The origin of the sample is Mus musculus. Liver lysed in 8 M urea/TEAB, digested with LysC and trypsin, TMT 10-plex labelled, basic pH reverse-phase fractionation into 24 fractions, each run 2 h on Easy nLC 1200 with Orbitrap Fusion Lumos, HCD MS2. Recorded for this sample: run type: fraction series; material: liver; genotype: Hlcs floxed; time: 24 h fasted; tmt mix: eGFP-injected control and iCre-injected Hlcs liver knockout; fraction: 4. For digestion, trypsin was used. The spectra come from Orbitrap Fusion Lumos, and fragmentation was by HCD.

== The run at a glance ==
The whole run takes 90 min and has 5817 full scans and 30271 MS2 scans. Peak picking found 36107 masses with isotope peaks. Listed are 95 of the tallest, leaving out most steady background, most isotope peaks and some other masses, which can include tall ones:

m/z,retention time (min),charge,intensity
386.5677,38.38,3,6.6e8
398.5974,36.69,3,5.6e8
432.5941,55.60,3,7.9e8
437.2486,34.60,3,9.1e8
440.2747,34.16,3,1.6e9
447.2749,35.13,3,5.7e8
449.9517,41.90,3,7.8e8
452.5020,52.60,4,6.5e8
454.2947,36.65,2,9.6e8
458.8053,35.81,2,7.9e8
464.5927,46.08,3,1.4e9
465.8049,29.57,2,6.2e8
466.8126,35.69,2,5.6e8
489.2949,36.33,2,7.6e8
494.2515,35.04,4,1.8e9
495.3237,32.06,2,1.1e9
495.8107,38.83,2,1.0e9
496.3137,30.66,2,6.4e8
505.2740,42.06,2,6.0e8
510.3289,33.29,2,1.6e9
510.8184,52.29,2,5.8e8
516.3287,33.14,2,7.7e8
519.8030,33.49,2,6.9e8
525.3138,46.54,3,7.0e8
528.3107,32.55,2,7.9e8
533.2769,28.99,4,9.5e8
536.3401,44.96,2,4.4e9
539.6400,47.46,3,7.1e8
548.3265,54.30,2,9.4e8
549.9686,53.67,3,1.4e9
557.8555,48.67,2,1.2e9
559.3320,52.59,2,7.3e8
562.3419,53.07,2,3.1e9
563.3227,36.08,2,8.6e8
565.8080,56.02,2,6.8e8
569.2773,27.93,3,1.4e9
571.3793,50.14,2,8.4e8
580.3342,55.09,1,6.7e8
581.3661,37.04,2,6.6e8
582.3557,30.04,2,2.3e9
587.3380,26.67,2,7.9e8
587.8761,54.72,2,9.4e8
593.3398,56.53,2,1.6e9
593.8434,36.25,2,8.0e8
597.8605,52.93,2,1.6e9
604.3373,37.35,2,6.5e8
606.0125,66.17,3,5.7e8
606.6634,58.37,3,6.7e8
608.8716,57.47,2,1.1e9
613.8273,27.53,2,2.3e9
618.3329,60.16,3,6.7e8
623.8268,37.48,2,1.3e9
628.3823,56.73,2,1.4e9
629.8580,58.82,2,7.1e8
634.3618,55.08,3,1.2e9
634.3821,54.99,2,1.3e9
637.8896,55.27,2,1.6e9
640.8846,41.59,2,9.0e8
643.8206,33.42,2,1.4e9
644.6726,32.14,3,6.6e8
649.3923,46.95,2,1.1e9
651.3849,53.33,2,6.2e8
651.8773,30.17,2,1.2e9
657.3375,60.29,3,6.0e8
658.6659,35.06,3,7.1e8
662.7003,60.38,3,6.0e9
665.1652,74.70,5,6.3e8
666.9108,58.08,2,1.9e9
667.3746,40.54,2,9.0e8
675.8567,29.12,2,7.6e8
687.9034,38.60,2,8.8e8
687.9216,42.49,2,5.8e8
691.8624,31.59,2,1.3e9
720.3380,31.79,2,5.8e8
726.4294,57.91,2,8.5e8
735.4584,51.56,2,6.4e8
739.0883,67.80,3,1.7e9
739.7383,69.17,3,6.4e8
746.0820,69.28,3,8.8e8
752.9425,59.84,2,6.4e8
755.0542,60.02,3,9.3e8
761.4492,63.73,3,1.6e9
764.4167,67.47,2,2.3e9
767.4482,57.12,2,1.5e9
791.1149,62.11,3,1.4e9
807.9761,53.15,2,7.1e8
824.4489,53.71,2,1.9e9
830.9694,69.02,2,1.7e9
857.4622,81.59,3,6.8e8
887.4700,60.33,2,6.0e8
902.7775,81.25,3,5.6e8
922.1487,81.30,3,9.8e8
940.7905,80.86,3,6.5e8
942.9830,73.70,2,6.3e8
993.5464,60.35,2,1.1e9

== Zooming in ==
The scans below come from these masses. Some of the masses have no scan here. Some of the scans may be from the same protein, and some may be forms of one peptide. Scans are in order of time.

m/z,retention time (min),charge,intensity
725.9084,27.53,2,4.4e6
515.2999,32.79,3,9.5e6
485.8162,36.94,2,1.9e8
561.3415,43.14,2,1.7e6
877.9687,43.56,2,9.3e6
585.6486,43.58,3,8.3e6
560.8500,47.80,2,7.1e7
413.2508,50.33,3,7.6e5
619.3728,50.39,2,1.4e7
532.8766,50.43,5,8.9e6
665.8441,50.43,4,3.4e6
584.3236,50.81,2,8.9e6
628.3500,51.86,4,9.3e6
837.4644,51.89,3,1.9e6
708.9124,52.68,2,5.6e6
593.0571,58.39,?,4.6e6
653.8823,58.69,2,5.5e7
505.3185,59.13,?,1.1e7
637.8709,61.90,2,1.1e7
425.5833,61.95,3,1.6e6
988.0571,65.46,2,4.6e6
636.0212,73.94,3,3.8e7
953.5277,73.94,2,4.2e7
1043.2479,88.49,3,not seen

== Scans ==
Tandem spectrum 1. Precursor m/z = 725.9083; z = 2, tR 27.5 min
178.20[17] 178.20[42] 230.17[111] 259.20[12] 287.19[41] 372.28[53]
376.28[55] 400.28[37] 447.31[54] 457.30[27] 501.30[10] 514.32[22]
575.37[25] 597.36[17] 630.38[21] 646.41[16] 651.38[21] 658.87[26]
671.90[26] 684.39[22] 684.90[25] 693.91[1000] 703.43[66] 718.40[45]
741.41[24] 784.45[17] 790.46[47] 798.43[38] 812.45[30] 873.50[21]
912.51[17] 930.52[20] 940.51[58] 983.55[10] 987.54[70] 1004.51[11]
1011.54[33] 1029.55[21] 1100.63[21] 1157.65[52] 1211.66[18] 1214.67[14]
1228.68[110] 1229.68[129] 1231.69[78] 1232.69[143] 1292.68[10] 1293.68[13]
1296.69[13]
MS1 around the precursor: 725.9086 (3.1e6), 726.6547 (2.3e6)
Suggested sequence: (tmt)-GLGGM(ox)SGAQAK(tmt)
Confidence: very strong, 99%
Other candidates: none found
Protein: Urocanate hydratase (Uroc1, Q8VC12)
Annotated peaks:
m/z 230.17: whole tag
m/z 259.20: a1+
m/z 287.19: b1+
m/z 372.28: a2+
m/z 376.28: y1+
m/z 400.28: b2+
m/z 447.31: y2+
m/z 457.30: b3+
m/z 514.32: b4+
m/z 575.37: y3+
m/z 597.36: b5-CH4SO+
m/z 646.41: y4+
m/z 684.39: b6-CH4SO+
m/z 693.91: p-CH4SO++
m/z 703.43: y5+
m/z 741.41: b7-CH4SO+
m/z 790.46: y6+
m/z 812.45: b8-CH4SO+
m/z 873.50: y7-CH4SO+
m/z 930.52: y8-CH4SO+
m/z 940.51: b9-CH4SO+
m/z 987.54: y9-CH4SO+
m/z 1004.51: b9+
m/z 1011.54: b10-CH4SO+
m/z 1100.63: y10-CH4SO+

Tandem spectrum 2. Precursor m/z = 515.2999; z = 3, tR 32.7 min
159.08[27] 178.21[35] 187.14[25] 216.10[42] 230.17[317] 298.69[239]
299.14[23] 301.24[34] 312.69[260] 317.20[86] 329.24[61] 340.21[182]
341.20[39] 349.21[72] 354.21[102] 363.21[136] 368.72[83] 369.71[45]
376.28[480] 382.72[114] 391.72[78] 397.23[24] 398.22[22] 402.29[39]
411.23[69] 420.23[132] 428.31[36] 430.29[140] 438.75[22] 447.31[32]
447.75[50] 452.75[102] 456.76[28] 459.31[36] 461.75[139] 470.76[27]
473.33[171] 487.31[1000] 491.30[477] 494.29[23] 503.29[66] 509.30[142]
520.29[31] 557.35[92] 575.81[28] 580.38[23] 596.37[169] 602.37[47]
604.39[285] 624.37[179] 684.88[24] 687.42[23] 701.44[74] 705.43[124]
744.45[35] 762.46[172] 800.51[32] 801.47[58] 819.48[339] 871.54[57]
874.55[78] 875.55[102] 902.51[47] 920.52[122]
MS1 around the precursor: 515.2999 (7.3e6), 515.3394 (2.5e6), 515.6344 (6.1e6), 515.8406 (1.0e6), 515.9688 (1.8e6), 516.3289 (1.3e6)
Suggested sequence: (tmt)-SLGHTGGTLDK(tmt)
Confidence: very strong, 99%
Other candidates: none found
Protein: Thymidine phosphorylase (Tymp, Q99N42)
Annotated peaks:
m/z 159.08: internal-TG
m/z 216.10: internal-TGG
m/z 230.17: whole tag
m/z 312.69: b4++
m/z 317.20: b1+
m/z 354.21: b5-H2O++
m/z 363.21: b5++
m/z 376.28: y1+
m/z 382.72: b6-H2O++
m/z 391.72: b6++
m/z 402.29: a2+
m/z 411.23: b7-H2O++
m/z 420.23: b7++
m/z 430.29: b2+
m/z 459.31: a3+
m/z 461.75: b8-H2O++
m/z 470.76: b8++
m/z 487.31: b3+
m/z 491.30: y2+
m/z 509.30: p-H2O+++
m/z 520.29: y8-H2O++
m/z 575.81: b10-H2O++
m/z 596.37: a4+
m/z 604.39: y3+
m/z 624.37: b4+
m/z 687.42: y4-H2O+
m/z 705.43: y4+
m/z 744.45: y5-H2O+
m/z 762.46: y5+
m/z 801.47: y6-H2O+
m/z 819.48: y6+
m/z 902.51: y7-H2O+
m/z 920.52: y7+

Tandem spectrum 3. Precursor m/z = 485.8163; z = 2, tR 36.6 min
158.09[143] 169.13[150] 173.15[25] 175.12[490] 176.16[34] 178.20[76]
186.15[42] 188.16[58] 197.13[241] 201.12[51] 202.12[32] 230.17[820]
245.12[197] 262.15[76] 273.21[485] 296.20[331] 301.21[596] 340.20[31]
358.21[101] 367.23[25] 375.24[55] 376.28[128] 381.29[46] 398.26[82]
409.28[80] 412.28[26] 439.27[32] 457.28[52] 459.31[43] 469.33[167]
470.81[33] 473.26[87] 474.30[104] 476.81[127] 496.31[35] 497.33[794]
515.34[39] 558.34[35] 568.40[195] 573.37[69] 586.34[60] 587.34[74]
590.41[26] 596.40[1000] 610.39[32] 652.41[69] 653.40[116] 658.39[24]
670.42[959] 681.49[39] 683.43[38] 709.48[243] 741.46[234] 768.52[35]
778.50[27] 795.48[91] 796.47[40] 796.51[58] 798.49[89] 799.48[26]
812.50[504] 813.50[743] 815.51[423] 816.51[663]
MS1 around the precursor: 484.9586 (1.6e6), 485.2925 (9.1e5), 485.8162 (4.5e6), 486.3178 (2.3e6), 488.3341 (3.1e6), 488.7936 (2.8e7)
Suggested sequence: (tmt)-APVVLSR
Confidence: very strong, 99%
Other candidates: none found
Protein: Urocanate hydratase (Uroc1, Q8VC12)
Annotated peaks:
m/z 158.09: y1-NH3+
m/z 169.13: internal-PV-CO
m/z 175.12: y1+
m/z 197.13: internal-PV
m/z 201.12: internal-LS
m/z 230.17: whole tag
m/z 245.12: y2-NH3+
m/z 262.15: y2+
m/z 273.21: a1+
m/z 296.20: internal-PVV
m/z 301.21: b1+
m/z 358.21: y3-NH3+
m/z 375.24: y3+
m/z 398.26: b2+
m/z 409.28: internal-PVVL
m/z 457.28: y4-NH3+
m/z 469.33: a3+
m/z 474.30: y4+
m/z 476.81: p-H2O++
m/z 496.31: internal-PVVLS
m/z 497.33: b3+
m/z 568.40: a4+
m/z 573.37: y5+
m/z 596.40: b4+
m/z 652.41: y6-H2O+
m/z 653.40: y6-NH3+
m/z 670.42: y6+
m/z 681.49: a5+
m/z 709.48: b5+
m/z 768.52: a6+
m/z 778.50: b6-H2O+
m/z 796.51: b6+

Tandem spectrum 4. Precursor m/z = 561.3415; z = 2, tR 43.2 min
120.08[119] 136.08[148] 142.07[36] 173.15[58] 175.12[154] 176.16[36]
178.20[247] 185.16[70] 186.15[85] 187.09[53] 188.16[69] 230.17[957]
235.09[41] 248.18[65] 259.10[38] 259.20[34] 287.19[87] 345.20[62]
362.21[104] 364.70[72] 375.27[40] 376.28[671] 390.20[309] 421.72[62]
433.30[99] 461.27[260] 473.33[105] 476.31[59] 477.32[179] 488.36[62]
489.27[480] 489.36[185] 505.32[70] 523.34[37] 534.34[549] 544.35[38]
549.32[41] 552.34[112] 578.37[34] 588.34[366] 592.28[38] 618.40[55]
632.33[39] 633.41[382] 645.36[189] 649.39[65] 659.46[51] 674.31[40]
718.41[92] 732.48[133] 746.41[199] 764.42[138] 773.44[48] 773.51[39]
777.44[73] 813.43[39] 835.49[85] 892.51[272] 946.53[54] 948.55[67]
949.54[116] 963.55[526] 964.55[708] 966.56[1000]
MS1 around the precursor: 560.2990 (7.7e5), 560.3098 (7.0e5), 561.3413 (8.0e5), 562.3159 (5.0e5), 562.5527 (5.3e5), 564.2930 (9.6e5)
Suggested sequence: (tmt)-GCVVGTK(tmt)
Confidence: very strong, 99%
Other candidates: none found
Protein: Large ribosomal subunit protein uL3 (Rpl3, P27659)
Annotated peaks:
m/z 230.17: whole tag
m/z 259.20: a1+
m/z 287.19: b1+
m/z 362.21: a2+
m/z 376.28: y1+
m/z 390.20: b2+
m/z 461.27: a3+
m/z 477.32: y2+
m/z 489.27: b3+
m/z 534.34: y3+
m/z 552.34: p-H2O++
m/z 588.34: b4+
m/z 633.41: y4+
m/z 645.36: b5+
m/z 718.41: a6+
m/z 732.48: y5+
m/z 746.41: b6+
m/z 835.49: y6+

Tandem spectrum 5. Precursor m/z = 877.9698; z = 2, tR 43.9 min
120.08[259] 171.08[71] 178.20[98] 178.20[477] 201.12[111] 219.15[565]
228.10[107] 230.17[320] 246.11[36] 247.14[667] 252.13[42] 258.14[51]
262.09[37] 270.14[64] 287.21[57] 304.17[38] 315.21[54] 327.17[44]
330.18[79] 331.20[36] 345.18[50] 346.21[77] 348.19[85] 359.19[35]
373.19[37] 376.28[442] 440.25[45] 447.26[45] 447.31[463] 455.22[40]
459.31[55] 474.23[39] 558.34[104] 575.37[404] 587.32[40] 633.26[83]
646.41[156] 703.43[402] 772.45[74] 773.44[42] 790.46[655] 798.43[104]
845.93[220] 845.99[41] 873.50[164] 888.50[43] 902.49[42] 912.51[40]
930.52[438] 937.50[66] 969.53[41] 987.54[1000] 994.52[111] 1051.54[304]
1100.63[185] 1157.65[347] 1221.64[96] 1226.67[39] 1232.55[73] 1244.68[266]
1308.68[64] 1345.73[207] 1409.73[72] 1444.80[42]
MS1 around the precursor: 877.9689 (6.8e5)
Against scan 1, this peptide measures about 304.12 Da heavier. Shared peaks include that scan's y1+, y2+, y3+, y4+, y5+ and y6+.
Suggested sequence: VFVTSGLGGM(ox)SGAQAK(tmt)
Confidence: very strong, 99%
Other candidates: none found
Protein: Urocanate hydratase (Uroc1, Q8VC12)
Annotated peaks:
m/z 120.08: immonium F
m/z 201.12: internal-VT
m/z 219.15: a2+
m/z 228.10: internal-TSG-H2O
m/z 230.17: whole tag
m/z 246.11: internal-TSG
m/z 247.14: b2+
m/z 258.14: internal-SGL
m/z 262.09: internal-GGM(ox)
m/z 330.18: internal-FVT-H2O
m/z 345.18: internal-VTSG
m/z 346.21: b3+
m/z 348.19: internal-FVT
m/z 359.19: internal-TSGL
m/z 376.28: y1+
m/z 447.26: b4+
m/z 447.31: y2+
m/z 558.34: y3-NH3+
m/z 575.37: y3+
m/z 646.41: y4+
m/z 703.43: y5+
m/z 772.45: y6-H2O+
m/z 773.44: y6-NH3+
m/z 790.46: y6+
m/z 873.50: y7-CH4SO+
m/z 930.52: y8-CH4SO+
m/z 937.50: y7+
m/z 987.54: y9-CH4SO+
m/z 994.52: y8+
m/z 1051.54: y9+
m/z 1100.63: y10-CH4SO+
m/z 1157.65: y11-CH4SO+
m/z 1221.64: y11+
m/z 1244.68: y12-CH4SO+
m/z 1308.68: y12+
m/z 1345.73: y13-CH4SO+
m/z 1409.73: y13+
m/z 1444.80: y14-CH4SO+

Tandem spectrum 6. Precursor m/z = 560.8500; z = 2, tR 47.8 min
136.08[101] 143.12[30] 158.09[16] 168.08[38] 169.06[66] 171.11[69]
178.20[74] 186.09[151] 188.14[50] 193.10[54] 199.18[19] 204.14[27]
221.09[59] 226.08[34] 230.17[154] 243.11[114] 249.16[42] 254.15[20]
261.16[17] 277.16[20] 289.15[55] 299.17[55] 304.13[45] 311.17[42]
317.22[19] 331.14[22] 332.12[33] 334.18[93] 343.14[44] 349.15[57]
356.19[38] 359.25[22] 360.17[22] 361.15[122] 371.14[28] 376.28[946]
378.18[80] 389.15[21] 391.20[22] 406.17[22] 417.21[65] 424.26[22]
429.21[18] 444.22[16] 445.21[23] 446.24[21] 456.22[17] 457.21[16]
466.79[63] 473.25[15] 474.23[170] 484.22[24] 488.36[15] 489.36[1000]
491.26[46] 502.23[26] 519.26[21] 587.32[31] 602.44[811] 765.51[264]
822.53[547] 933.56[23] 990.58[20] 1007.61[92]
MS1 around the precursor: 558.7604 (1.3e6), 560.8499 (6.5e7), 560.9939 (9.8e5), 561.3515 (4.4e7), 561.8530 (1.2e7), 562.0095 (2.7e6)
Suggested sequence: IGQGYLIK(tmt)
Confidence: very strong, 99%
Other candidates: none found
Protein: Large ribosomal subunit protein uL3 (Rpl3, P27659)
Annotated peaks:
m/z 136.08: immonium Y
m/z 143.12: a2+
m/z 158.09: internal-GQ-CO
m/z 171.11: b2+
m/z 186.09: internal-GQ
m/z 193.10: internal-GY-CO
m/z 221.09: internal-GY
m/z 230.17: whole tag
m/z 243.11: internal-GQG
m/z 249.16: internal-YL-CO
m/z 277.16: internal-YL
m/z 299.17: b3+
m/z 334.18: internal-GYL
m/z 349.15: internal-QGY
m/z 356.19: b4+
m/z 359.25: y1-NH3+
m/z 376.28: y1+
m/z 406.17: internal-GQGY
m/z 489.36: y2+
m/z 491.26: a5+
m/z 502.23: b5-NH3+
m/z 519.26: b5+
m/z 602.44: y3+
m/z 765.51: y4+
m/z 822.53: y5+
m/z 933.56: y6-NH3+
m/z 990.58: y7-NH3+
m/z 1007.61: y7+

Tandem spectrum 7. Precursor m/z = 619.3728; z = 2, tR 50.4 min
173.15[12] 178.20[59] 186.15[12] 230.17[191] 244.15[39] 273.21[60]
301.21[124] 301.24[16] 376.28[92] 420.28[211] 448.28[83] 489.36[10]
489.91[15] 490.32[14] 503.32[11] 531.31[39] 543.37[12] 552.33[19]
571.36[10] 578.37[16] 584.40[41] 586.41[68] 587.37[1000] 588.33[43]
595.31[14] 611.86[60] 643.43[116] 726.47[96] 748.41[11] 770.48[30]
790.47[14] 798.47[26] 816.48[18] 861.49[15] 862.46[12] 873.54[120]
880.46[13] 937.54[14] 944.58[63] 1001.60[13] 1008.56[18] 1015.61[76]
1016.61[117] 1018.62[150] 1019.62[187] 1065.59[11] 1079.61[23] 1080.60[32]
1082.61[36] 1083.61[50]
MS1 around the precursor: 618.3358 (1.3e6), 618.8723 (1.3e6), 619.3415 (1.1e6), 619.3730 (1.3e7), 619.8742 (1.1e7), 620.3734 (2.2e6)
Suggested sequence: (tmt)-AFM(ox)GPLK(tmt)
Confidence: very strong, 99%
Other candidates: none found
Protein: Large ribosomal subunit protein uL3 (Rpl3, P27659)
Annotated peaks:
m/z 230.17: whole tag
m/z 273.21: a1+
m/z 301.21: b1+
m/z 376.28: y1+
m/z 420.28: a2+
m/z 448.28: b2+
m/z 489.36: y2+
m/z 531.31: b3-CH4SO+
m/z 586.41: y3+
m/z 587.37: p-CH4SO++
m/z 588.33: b4-CH4SO+
m/z 595.31: b3+
m/z 643.43: y4+
m/z 726.47: y5-CH4SO+
m/z 790.47: y5+
m/z 798.47: b6-CH4SO+
m/z 862.46: b6+
m/z 873.54: y6-CH4SO+
m/z 937.54: y6+

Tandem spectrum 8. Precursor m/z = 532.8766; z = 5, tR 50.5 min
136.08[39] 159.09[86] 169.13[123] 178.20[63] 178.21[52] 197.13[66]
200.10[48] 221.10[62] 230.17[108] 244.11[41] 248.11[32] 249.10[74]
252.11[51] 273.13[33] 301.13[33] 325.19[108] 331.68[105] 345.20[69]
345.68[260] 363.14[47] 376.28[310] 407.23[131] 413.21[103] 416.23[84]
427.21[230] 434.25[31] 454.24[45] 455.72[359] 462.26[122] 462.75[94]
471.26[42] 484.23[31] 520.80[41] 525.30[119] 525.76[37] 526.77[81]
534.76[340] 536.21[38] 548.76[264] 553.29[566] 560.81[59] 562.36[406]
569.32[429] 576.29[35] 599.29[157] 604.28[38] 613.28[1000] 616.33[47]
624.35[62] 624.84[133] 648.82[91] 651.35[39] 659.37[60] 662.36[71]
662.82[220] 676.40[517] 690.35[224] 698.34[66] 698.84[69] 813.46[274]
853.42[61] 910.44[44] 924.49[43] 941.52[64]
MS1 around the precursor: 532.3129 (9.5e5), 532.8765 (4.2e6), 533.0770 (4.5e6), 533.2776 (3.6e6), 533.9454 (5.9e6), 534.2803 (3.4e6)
Suggested sequence: (tmt)-DAHHYGWEVAQPVQHNWK(tmt)
Confidence: very strong, 99%
Other candidates: none found
Protein: Thioredoxin reductase 2, mitochondrial (Txnrd2, Q9JLT4)
Annotated peaks:
m/z 136.08: immonium Y
m/z 159.09: immonium W
m/z 169.13: internal-PV-CO
m/z 197.13: internal-PV
m/z 200.10: internal-AQ
m/z 230.17: whole tag
m/z 244.11: internal-GW
m/z 252.11: internal-HN
m/z 273.13: internal-HY-CO
m/z 301.13: internal-HY
m/z 325.19: internal-QPV
m/z 345.20: b1+
m/z 345.68: b4++
m/z 376.28: y1+
m/z 407.23: y4++
m/z 416.23: b2+
m/z 427.21: b5++
m/z 455.72: b6++
m/z 462.75: y5-NH3++
m/z 471.26: y5++
m/z 520.80: y6++
m/z 525.30: a3+
m/z 536.21: internal-YGWE
m/z 548.76: b7++
m/z 553.29: b3+
m/z 560.81: y7-NH3++
m/z 562.36: y2+
m/z 569.32: y7++
m/z 576.29: internal-PVQHN
m/z 604.28: b8-H2O++
m/z 613.28: b8++
m/z 624.84: y8-NH3++
m/z 659.37: y3-NH3+
m/z 662.36: a4+
m/z 662.82: b9++
m/z 676.40: y3+
m/z 690.35: b4+
m/z 698.34: b10++
m/z 698.84: b10++ M+1
m/z 813.46: y4+
m/z 853.42: b5+
m/z 910.44: b6+
m/z 924.49: y5-NH3+
m/z 941.52: y5+

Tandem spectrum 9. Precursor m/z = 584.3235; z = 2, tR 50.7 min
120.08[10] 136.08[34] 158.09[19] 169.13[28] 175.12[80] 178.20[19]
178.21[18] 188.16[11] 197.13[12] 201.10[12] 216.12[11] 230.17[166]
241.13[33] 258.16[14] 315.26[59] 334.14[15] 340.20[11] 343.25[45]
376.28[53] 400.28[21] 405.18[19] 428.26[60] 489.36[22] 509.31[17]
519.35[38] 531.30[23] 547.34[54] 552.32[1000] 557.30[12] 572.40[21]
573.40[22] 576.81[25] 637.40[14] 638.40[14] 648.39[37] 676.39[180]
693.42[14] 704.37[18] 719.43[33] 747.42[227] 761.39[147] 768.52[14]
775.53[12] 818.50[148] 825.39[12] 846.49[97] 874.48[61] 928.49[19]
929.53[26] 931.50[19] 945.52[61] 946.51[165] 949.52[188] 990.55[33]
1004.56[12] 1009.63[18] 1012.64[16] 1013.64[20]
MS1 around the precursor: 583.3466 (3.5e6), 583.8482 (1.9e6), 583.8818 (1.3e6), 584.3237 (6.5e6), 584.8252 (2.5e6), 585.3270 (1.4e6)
Suggested sequence: (tmt)-IGFEAVM(ox)R
Confidence: very strong, 99%
Other candidates: none found
Protein: Protein transport protein Sec24A (Sec24a, Q3U2P1)
Annotated peaks:
m/z 120.08: immonium F
m/z 158.09: y1-NH3+
m/z 175.12: y1+
m/z 230.17: whole tag
m/z 258.16: y2-CH4SO+
m/z 315.26: a1+
m/z 334.14: internal-GFE
m/z 343.25: b1+
m/z 400.28: b2+
m/z 405.18: internal-GFEA
m/z 428.26: y4-CH4SO+
m/z 519.35: a3+
m/z 547.34: b3+
m/z 552.32: p-CH4SO++
m/z 557.30: y5-CH4SO+
m/z 648.39: a4+
m/z 676.39: b4+
m/z 704.37: y6-CH4SO+
m/z 719.43: a5+
m/z 747.42: b5+
m/z 761.39: y7-CH4SO+
m/z 818.50: a6+
m/z 825.39: y7+
m/z 846.49: b6+
m/z 929.53: b7-CH4SO+

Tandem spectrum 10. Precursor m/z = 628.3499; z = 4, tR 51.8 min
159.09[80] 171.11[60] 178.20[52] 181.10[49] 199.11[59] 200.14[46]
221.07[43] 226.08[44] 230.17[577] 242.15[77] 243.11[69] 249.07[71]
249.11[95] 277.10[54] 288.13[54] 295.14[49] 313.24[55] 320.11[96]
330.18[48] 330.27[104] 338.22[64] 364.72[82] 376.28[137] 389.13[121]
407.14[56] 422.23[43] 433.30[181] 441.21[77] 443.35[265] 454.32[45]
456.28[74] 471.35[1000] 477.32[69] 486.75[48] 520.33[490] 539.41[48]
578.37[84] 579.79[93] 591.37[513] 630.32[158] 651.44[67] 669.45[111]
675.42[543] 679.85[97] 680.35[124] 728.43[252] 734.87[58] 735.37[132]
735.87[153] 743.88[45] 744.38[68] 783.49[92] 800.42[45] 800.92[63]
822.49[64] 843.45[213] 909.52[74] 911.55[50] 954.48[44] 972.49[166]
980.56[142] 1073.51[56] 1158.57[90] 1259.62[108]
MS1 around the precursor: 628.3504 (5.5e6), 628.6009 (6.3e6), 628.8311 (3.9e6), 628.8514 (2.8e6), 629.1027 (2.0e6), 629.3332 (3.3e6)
Suggested sequence: K(tmt)LPTNQLQVTWEDHASGK(tmt)
Confidence: strong, 85%
Other candidates: (tmt)-KLPTNQLQVTWEDHASGK(tmt) - very weak, 10%
The fragments leave the site open.
Protein: Thioredoxin reductase 2, mitochondrial (Txnrd2, Q9JLT4)
Annotated peaks, assuming the first:
m/z 159.09: immonium W
m/z 171.11: internal-PT-CO
m/z 181.10: internal-PT-H2O
m/z 199.11: internal-PT
m/z 230.17: whole tag
m/z 242.15: internal-QL
m/z 243.11: internal-NQ
m/z 288.13: internal-TW
m/z 330.27: a1+
m/z 364.72: y5++
m/z 376.28: y1+
m/z 422.23: y6++
m/z 433.30: y2+
m/z 441.21: internal-PTNQ
m/z 443.35: a2+
m/z 454.32: b2-NH3+
m/z 456.28: b6++
m/z 471.35: b2+
m/z 486.75: y7++
m/z 520.33: y3+
m/z 579.79: y8++
m/z 591.37: y4+
m/z 630.32: y9++
m/z 651.44: b4-H2O+
m/z 669.45: b4+
m/z 679.85: y10++
m/z 680.35: y10++ M+1
m/z 728.43: y5+
m/z 734.87: y11-H2O++
m/z 735.37: y11-NH3++
m/z 735.87: y11-NH3++ M+1
m/z 743.88: y11++
m/z 744.38: y11++ M+1
m/z 783.49: b5+
m/z 800.42: y12++
m/z 800.92: y12++ M+1
m/z 843.45: y6+
m/z 911.55: b6+
m/z 954.48: y7-H2O+
m/z 972.49: y7+
m/z 1158.57: y8+
m/z 1259.62: y9+

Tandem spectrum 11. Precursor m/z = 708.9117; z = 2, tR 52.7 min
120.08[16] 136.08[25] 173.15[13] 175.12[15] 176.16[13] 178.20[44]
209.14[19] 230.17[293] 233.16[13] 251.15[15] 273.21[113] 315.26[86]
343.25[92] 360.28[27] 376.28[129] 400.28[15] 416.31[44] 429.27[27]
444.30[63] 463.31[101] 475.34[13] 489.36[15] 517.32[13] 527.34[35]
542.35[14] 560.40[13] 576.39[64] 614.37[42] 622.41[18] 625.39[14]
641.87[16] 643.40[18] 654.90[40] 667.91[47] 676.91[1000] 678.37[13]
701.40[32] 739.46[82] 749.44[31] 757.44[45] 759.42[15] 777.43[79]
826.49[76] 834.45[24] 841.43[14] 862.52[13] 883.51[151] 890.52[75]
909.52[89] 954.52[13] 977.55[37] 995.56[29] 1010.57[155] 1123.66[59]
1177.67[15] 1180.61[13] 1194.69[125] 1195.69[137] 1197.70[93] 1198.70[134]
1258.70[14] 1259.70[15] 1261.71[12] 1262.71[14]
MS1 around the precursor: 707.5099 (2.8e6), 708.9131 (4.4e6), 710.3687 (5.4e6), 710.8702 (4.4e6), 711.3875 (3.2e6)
Suggested sequence: (tmt)-LTM(ox)SYLSK(tmt)
Confidence: very strong, 99%
Other candidates: none found
Protein: Urocanate hydratase (Uroc1, Q8VC12)
Annotated peaks:
m/z 136.08: immonium Y
m/z 230.17: whole tag
m/z 315.26: a1+
m/z 343.25: b1+
m/z 376.28: y1+
m/z 416.31: a2+
m/z 444.30: b2+
m/z 463.31: y2+
m/z 527.34: b3-CH4SO+
m/z 576.39: y3+
m/z 614.37: b4-CH4SO+
m/z 676.91: p-CH4SO++
m/z 678.37: b4+
m/z 739.46: y4+
m/z 777.43: b5-CH4SO+
m/z 826.49: y5+
m/z 841.43: b5+
m/z 890.52: b6-CH4SO+
m/z 909.52: y6-CH4SO+
m/z 954.52: b6+
m/z 977.55: b7-CH4SO+
m/z 1010.57: y7-CH4SO+

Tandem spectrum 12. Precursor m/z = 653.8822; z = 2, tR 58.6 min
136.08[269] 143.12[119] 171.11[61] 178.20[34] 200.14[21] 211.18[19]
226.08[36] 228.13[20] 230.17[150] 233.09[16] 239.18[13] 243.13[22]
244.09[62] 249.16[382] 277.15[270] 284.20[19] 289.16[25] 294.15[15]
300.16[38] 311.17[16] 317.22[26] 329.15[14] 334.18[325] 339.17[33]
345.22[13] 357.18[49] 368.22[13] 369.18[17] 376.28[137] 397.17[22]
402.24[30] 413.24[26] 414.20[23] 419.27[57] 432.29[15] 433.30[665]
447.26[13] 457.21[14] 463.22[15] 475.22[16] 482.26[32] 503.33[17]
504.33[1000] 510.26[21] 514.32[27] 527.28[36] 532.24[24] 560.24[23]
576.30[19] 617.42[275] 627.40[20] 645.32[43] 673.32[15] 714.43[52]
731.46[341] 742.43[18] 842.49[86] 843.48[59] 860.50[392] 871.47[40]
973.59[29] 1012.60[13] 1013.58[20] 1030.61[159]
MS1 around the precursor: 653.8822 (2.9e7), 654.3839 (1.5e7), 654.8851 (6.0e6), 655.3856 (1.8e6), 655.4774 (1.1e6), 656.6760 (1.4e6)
Suggested sequence: YLGIENLAGK(tmt)
Confidence: very strong, 99%
Other candidates: none found
Protein: Urocanate hydratase (Uroc1, Q8VC12)
Annotated peaks:
m/z 136.08: immonium Y
m/z 143.12: internal-LG-CO
m/z 171.11: internal-LG
m/z 200.14: internal-NL-CO
m/z 226.08: internal-EN-H2O
m/z 228.13: internal-NL
m/z 230.17: whole tag
m/z 243.13: internal-IE
m/z 244.09: internal-EN
m/z 249.16: a2+
m/z 277.15: b2+
m/z 284.20: internal-LGI
m/z 300.16: internal-GIE
m/z 334.18: b3+
m/z 339.17: internal-IEN-H2O
m/z 357.18: internal-IEN
m/z 376.28: y1+
m/z 413.24: internal-LGIE
m/z 414.20: internal-GIEN
m/z 419.27: a4+
m/z 433.30: y2+
m/z 447.26: b4+
m/z 504.33: y3+
m/z 576.30: b5+
m/z 617.42: y4+
m/z 673.32: b6-NH3+
m/z 714.43: y5-NH3+
m/z 731.46: y5+
m/z 842.49: y6-H2O+
m/z 843.48: y6-NH3+
m/z 860.50: y6+
m/z 973.59: y7+
m/z 1012.60: y8-H2O+
m/z 1013.58: y8-NH3+
m/z 1030.61: y8+

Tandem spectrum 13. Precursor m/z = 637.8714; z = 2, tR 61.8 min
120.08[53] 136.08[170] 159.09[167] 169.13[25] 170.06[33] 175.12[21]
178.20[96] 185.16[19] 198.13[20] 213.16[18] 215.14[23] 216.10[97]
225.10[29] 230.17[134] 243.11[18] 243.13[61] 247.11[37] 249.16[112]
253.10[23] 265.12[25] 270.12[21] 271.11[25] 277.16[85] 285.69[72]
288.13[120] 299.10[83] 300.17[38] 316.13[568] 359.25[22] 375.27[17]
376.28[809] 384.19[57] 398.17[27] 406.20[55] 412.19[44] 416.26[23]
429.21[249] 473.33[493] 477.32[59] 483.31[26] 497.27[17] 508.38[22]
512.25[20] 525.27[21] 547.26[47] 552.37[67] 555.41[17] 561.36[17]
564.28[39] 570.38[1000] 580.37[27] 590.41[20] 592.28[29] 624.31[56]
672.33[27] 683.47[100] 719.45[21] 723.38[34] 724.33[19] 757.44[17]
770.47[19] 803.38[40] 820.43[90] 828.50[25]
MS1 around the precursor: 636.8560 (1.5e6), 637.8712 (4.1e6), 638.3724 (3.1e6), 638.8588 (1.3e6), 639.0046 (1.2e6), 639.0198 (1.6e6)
Suggested sequence: WELYIPPK(tmt)
Confidence: very strong, 99%
Other candidates: none found
Protein: 1,4-alpha-glucan-branching enzyme (Gbe1, Q9D6Y9)
Annotated peaks:
m/z 136.08: immonium Y
m/z 159.09: immonium W
m/z 215.14: internal-EL-CO
m/z 230.17: whole tag
m/z 243.13: internal-EL
m/z 249.16: internal-LY-CO
m/z 277.16: internal-LY
m/z 288.13: a2+
m/z 316.13: b2+
m/z 359.25: y1-NH3+
m/z 376.28: y1+
m/z 406.20: internal-ELY
m/z 429.21: b3+
m/z 473.33: y2+
m/z 552.37: y3-H2O+
m/z 564.28: a4+
m/z 570.38: y3+
m/z 592.28: b4+
m/z 683.47: y4+

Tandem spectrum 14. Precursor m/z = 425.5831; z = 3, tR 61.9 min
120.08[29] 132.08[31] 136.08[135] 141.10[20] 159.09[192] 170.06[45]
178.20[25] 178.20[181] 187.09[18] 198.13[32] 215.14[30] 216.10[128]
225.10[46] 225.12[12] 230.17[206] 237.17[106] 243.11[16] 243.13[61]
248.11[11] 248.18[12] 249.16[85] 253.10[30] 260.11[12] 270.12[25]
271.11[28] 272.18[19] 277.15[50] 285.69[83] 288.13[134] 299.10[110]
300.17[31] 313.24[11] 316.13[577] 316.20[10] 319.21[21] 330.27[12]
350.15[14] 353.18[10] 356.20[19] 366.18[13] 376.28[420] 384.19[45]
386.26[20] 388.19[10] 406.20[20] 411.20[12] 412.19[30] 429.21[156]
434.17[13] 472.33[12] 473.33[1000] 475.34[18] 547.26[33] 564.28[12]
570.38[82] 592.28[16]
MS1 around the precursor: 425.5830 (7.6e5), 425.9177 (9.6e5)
Same neutral mass as scan 13, in a different charge state and at about the same time. Shared peaks include that scan's b2+, b3+, b4+, y1+, y2+ and y3+.
Suggested sequence: WELYIPPK(tmt)
Confidence: very strong, 99%
Other candidates: none found
Protein: 1,4-alpha-glucan-branching enzyme (Gbe1, Q9D6Y9)
Annotated peaks:
m/z 136.08: immonium Y
m/z 159.09: immonium W
m/z 215.14: internal-EL-CO
m/z 225.12: internal-EL-H2O
m/z 230.17: whole tag
m/z 237.17: y2++
m/z 243.13: internal-EL
m/z 249.16: internal-LY-CO
m/z 277.15: internal-LY
m/z 285.69: y3++
m/z 288.13: a2+
m/z 316.13: b2+
m/z 376.28: y1+
m/z 388.19: internal-ELY-H2O
m/z 406.20: internal-ELY
m/z 411.20: b3-H2O+
m/z 429.21: b3+
m/z 473.33: y2+
m/z 564.28: a4+
m/z 570.38: y3+
m/z 592.28: b4+

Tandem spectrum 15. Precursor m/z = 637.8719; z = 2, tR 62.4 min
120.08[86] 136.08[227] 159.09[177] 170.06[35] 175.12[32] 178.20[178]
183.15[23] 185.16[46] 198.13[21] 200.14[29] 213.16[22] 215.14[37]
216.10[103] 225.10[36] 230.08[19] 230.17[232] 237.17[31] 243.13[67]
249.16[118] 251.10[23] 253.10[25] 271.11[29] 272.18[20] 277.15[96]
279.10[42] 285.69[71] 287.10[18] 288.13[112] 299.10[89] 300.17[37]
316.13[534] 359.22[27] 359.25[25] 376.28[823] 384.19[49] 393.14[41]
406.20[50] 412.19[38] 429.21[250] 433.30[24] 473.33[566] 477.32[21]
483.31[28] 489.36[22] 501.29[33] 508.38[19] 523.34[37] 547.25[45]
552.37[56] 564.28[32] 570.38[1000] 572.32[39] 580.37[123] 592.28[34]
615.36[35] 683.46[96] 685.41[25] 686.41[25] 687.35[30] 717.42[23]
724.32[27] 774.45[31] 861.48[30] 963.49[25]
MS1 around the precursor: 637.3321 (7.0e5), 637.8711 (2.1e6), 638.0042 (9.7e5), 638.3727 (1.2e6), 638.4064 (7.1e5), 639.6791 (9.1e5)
The same precursor as scan 13. Recurring here: that scan's b2+, b3+, b4+, y1+, y2+, y3+ and y4+.
Suggested sequence: WELYIPPK(tmt)
Confidence: very strong, 99%
Other candidates: none found
Protein: 1,4-alpha-glucan-branching enzyme (Gbe1, Q9D6Y9)
Annotated peaks:
m/z 136.08: immonium Y
m/z 159.09: immonium W
m/z 215.14: internal-EL-CO
m/z 230.17: whole tag
m/z 243.13: internal-EL
m/z 249.16: internal-LY-CO
m/z 277.15: internal-LY
m/z 288.13: a2+
m/z 316.13: b2+
m/z 359.25: y1-NH3+
m/z 376.28: y1+
m/z 406.20: internal-ELY
m/z 429.21: b3+
m/z 473.33: y2+
m/z 552.37: y3-H2O+
m/z 564.28: a4+
m/z 570.38: y3+
m/z 592.28: b4+
m/z 683.46: y4+
m/z 687.35: b5-H2O+

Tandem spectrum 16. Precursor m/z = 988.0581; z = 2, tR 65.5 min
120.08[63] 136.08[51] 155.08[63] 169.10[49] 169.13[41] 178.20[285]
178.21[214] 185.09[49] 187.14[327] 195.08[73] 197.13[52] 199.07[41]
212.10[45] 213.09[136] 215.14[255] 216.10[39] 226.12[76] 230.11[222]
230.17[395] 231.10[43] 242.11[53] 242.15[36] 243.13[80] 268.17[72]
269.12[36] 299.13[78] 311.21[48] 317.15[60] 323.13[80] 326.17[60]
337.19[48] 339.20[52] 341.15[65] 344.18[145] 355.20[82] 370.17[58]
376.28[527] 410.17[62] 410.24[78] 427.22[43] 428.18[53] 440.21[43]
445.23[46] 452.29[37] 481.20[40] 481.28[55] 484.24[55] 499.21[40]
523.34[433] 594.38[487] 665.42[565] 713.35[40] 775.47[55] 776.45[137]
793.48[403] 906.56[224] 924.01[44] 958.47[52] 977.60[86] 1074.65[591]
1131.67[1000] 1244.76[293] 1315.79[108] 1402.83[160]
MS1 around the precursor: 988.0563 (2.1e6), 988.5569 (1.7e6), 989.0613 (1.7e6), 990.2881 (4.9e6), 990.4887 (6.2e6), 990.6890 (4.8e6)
Suggested sequence: TLETQSALGPALQAAFK(tmt)
Confidence: very strong, 99%
Other candidates: none found
Protein: Protein transport protein Sec24A (Sec24a, Q3U2P1)
Annotated peaks:
m/z 120.08: immonium F
m/z 155.08: internal-GP
m/z 169.10: internal-PA
m/z 187.14: a2+
m/z 197.13: b2-H2O+
m/z 212.10: internal-TQ-H2O
m/z 213.09: internal-ET-H2O
m/z 215.14: b2+
m/z 216.10: internal-QS
m/z 226.12: internal-GPA
m/z 230.11: internal-TQ
m/z 230.17: whole tag
m/z 231.10: internal-ET
m/z 242.15: internal-LQ
m/z 243.13: internal-LE
m/z 268.17: internal-LGP
m/z 299.13: internal-TQS-H2O
m/z 317.15: internal-TQS
m/z 326.17: b3-H2O+
m/z 339.20: internal-ALGP
m/z 344.18: b3+
m/z 376.28: y1+
m/z 410.24: internal-PALQ
m/z 427.22: b4-H2O+
m/z 445.23: b4+
m/z 481.28: internal-PALQA
m/z 523.34: y2+
m/z 594.38: y3+
m/z 665.42: y4+
m/z 713.35: b7-H2O+
m/z 776.45: y5-NH3+
m/z 793.48: y5+
m/z 906.56: y6+
m/z 977.60: y7+
m/z 1074.65: y8+
m/z 1131.67: y9+
m/z 1244.76: y10+
m/z 1315.79: y11+
m/z 1402.83: y12+

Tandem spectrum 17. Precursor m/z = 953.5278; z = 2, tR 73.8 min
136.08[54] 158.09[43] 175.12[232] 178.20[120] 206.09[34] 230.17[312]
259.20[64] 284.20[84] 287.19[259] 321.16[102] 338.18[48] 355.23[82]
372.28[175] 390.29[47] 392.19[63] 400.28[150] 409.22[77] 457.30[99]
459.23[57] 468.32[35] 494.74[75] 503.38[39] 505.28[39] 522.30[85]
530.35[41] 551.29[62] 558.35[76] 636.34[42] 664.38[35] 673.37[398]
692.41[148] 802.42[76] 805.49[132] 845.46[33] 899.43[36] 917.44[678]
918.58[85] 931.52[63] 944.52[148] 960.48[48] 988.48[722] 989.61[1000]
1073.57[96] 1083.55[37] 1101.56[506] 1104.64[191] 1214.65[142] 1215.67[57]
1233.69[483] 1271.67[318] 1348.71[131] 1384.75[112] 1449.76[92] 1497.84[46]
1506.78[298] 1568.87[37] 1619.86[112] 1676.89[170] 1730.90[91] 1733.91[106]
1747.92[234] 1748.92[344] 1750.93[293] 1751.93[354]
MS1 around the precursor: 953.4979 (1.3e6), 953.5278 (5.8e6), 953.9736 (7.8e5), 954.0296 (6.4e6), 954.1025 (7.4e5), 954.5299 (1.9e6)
Suggested sequence: (tmt)-GLGTDEDAIIGILAYR
Confidence: very strong, 99%
Other candidates: none found
Protein: Annexin A4 (Anxa4, P97429)
Annotated peaks:
m/z 136.08: immonium Y
m/z 158.09: y1-NH3+
m/z 175.12: y1+
m/z 230.17: whole tag
m/z 259.20: a1+
m/z 284.20: internal-IIG
m/z 287.19: b1+
m/z 321.16: y2-NH3+
m/z 338.18: y2+
m/z 355.23: internal-AIIG
m/z 372.28: a2+
m/z 392.19: y3-NH3+
m/z 400.28: b2+
m/z 409.22: y3+
m/z 457.30: b3+
m/z 505.28: y4-NH3+
m/z 522.30: y4+
m/z 530.35: a4+
m/z 558.35: b4+
m/z 673.37: b5+
m/z 692.41: y6+
m/z 802.42: b6+
m/z 805.49: y7+
m/z 899.43: b7-H2O+
m/z 917.44: b7+
m/z 918.58: y8+
m/z 944.52: p-H2O++
m/z 960.48: a8+
m/z 988.48: b8+
m/z 989.61: y9+
m/z 1073.57: a9+
m/z 1083.55: b9-H2O+
m/z 1101.56: b9+
m/z 1104.64: y10+
m/z 1214.65: b10+
m/z 1215.67: y11-H2O+
m/z 1233.69: y11+
m/z 1271.67: b11+
m/z 1348.71: y12+
m/z 1384.75: b12+
m/z 1449.76: y13+
m/z 1497.84: b13+
m/z 1506.78: y14+
m/z 1568.87: b14+
m/z 1619.86: y15+

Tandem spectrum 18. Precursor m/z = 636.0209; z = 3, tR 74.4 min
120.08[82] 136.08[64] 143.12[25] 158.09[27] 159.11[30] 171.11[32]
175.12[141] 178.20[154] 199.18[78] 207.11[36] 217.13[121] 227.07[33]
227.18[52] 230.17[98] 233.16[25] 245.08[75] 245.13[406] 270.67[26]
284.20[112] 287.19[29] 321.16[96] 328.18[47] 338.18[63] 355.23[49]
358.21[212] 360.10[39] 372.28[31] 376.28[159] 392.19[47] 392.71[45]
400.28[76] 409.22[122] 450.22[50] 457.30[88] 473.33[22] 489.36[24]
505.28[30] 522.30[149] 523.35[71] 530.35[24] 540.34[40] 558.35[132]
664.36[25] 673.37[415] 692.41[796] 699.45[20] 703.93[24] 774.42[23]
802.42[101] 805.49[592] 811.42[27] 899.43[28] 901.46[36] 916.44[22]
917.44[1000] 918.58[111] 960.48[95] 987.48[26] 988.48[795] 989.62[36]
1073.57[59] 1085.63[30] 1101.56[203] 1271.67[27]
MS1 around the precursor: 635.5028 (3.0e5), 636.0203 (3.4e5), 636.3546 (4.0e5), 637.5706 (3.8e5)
Same neutral mass as scan 17, in a different charge state. Shared peaks include that scan's y1+, y2+, y3+, y4+, y6+, y7+, y8+ and y9+.
Suggested sequence: (tmt)-GLGTDEDAIIGILAYR
Confidence: very strong, 99%
Other candidates: none found
Protein: Annexin A4 (Anxa4, P97429)
Annotated peaks:
m/z 136.08: immonium Y
m/z 143.12: internal-LG-CO
m/z 158.09: y1-NH3+
m/z 171.11: internal-LG
m/z 175.12: y1+
m/z 199.18: internal-II-CO
m/z 227.07: internal-DE-H2O
m/z 227.18: internal-II
m/z 230.17: whole tag
m/z 245.08: internal-DE
m/z 284.20: internal-IIG
m/z 287.19: b1+
m/z 321.16: y2-NH3+
m/z 338.18: y2+
m/z 355.23: internal-AIIG
m/z 360.10: internal-DED
m/z 372.28: a2+
m/z 392.19: y3-NH3+
m/z 400.28: b2+
m/z 409.22: y3+
m/z 457.30: b3+
m/z 505.28: y4-NH3+
m/z 522.30: y4+
m/z 530.35: a4+
m/z 540.34: b4-H2O+
m/z 558.35: b4+
m/z 673.37: b5+
m/z 692.41: y6+
m/z 774.42: a6+
m/z 802.42: b6+
m/z 805.49: y7+
m/z 899.43: b7-H2O+
m/z 917.44: b7+
m/z 918.58: y8+
m/z 960.48: a8+
m/z 988.48: b8+
m/z 989.62: y9+
m/z 1073.57: a9+
m/z 1101.56: b9+
m/z 1271.67: b11+

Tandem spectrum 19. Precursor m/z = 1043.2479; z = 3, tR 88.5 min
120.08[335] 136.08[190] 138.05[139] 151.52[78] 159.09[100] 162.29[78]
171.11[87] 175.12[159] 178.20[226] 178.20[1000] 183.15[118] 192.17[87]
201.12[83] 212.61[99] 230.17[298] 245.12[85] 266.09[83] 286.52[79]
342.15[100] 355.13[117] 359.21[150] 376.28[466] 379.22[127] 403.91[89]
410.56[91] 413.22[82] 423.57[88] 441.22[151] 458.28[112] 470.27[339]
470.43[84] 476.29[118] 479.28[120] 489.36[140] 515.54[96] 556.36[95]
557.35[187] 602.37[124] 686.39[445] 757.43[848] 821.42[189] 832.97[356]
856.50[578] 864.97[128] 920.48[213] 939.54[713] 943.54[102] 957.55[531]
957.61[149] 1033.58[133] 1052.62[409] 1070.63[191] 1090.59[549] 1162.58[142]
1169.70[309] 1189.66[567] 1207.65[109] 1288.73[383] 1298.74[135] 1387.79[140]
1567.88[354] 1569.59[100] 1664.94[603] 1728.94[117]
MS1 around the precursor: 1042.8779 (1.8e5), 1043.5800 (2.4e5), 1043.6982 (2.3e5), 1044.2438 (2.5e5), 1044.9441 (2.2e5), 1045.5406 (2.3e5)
Suggested sequence: (tmt)-EVVEAVTIVETPPM(ox)VVVGIVGYVETPR
Confidence: very strong, 99%
Other candidates: none found
Protein: Large ribosomal subunit protein uL3 (Rpl3, P27659)
Annotated peaks:
m/z 136.08: immonium Y
m/z 171.11: internal-AV
m/z 175.12: y1+
m/z 201.12: internal-VT
m/z 230.17: whole tag
m/z 342.15: internal-PPM(ox)
m/z 359.21: b1+
m/z 441.22: internal-PPM(ox)V
m/z 458.28: b2+
m/z 557.35: b3+
m/z 686.39: b4+
m/z 757.43: b5+
m/z 821.42: y7+
m/z 832.97: y16-CH4SO++
m/z 856.50: b6+
m/z 864.97: y16++
m/z 920.48: y8+
m/z 939.54: b7-H2O+
m/z 957.55: b7+
m/z 1033.58: y9+
m/z 1052.62: b8-H2O+
m/z 1070.63: b8+
m/z 1090.59: y10+
m/z 1169.70: b9+
m/z 1189.66: y11+
m/z 1288.73: y12+
m/z 1298.74: b10+
m/z 1387.79: y13+
m/z 1567.88: y15-CH4SO+
m/z 1664.94: y16-CH4SO+
m/z 1728.94: y16+

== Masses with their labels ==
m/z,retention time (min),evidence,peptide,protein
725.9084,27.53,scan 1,(tmt)-GLGGM(ox)SGAQAK(tmt),Uroc1
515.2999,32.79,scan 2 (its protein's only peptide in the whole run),(tmt)-SLGHTGGTLDK(tmt),Tymp (rests on one peptide)
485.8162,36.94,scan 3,(tmt)-APVVLSR,Uroc1
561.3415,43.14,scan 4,(tmt)-GCVVGTK(tmt),Rpl3
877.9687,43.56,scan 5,VFVTSGLGGM(ox)SGAQAK(tmt),Uroc1
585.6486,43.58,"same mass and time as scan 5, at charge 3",VFVTSGLGGM(ox)SGAQAK(tmt),Uroc1
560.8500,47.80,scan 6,IGQGYLIK(tmt),Rpl3
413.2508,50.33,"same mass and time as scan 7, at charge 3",(tmt)-AFM(ox)GPLK(tmt),Rpl3
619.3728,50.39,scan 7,(tmt)-AFM(ox)GPLK(tmt),Rpl3
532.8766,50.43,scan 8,(tmt)-DAHHYGWEVAQPVQHNWK(tmt),Txnrd2
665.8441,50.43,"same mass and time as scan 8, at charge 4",(tmt)-DAHHYGWEVAQPVQHNWK(tmt),Txnrd2
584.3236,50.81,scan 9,(tmt)-IGFEAVM(ox)R,Sec24a
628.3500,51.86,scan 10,K(tmt)LPTNQLQVTWEDHASGK(tmt) (site uncertain),Txnrd2
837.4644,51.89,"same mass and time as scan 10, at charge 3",K(tmt)LPTNQLQVTWEDHASGK(tmt) (site uncertain),Txnrd2
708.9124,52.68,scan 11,(tmt)-LTM(ox)SYLSK(tmt),Uroc1
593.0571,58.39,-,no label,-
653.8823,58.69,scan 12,YLGIENLAGK(tmt),Uroc1
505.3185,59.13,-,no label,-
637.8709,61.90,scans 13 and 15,WELYIPPK(tmt),Gbe1
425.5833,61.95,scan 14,WELYIPPK(tmt),Gbe1
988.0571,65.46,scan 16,TLETQSALGPALQAAFK(tmt),Sec24a
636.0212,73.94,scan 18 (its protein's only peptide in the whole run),(tmt)-GLGTDEDAIIGILAYR,Anxa4 (rests on one peptide)
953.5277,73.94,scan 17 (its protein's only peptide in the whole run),(tmt)-GLGTDEDAIIGILAYR,Anxa4 (rests on one peptide)
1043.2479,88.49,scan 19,(tmt)-EVVEAVTIVETPPM(ox)VVVGIVGYVETPR,Rpl3

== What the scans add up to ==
- Scans 1, 3, 5, 11 and 12: 5 peptides of Urocanate hydratase (Uroc1, Q8VC12). These scans cover residues 140-147, 233-258 and 537-543 of its 676 residues.
- Scans 4, 6, 7 and 19: 4 peptides of Large ribosomal subunit protein uL3 (Rpl3, P27659). These scans cover residues 71-97, 287-294, 335-341 and 387-393 of its 403 residues.
- Scans 8 and 10: 2 peptides of Thioredoxin reductase 2, mitochondrial (Txnrd2, Q9JLT4). These scans cover residues 109-126 and 286-303 of its 524 residues.
- Scans 9 and 16: 2 peptides of Protein transport protein Sec24A (Sec24a, Q3U2P1). These scans cover residues 606-622 and 740-747 of its 1090 residues.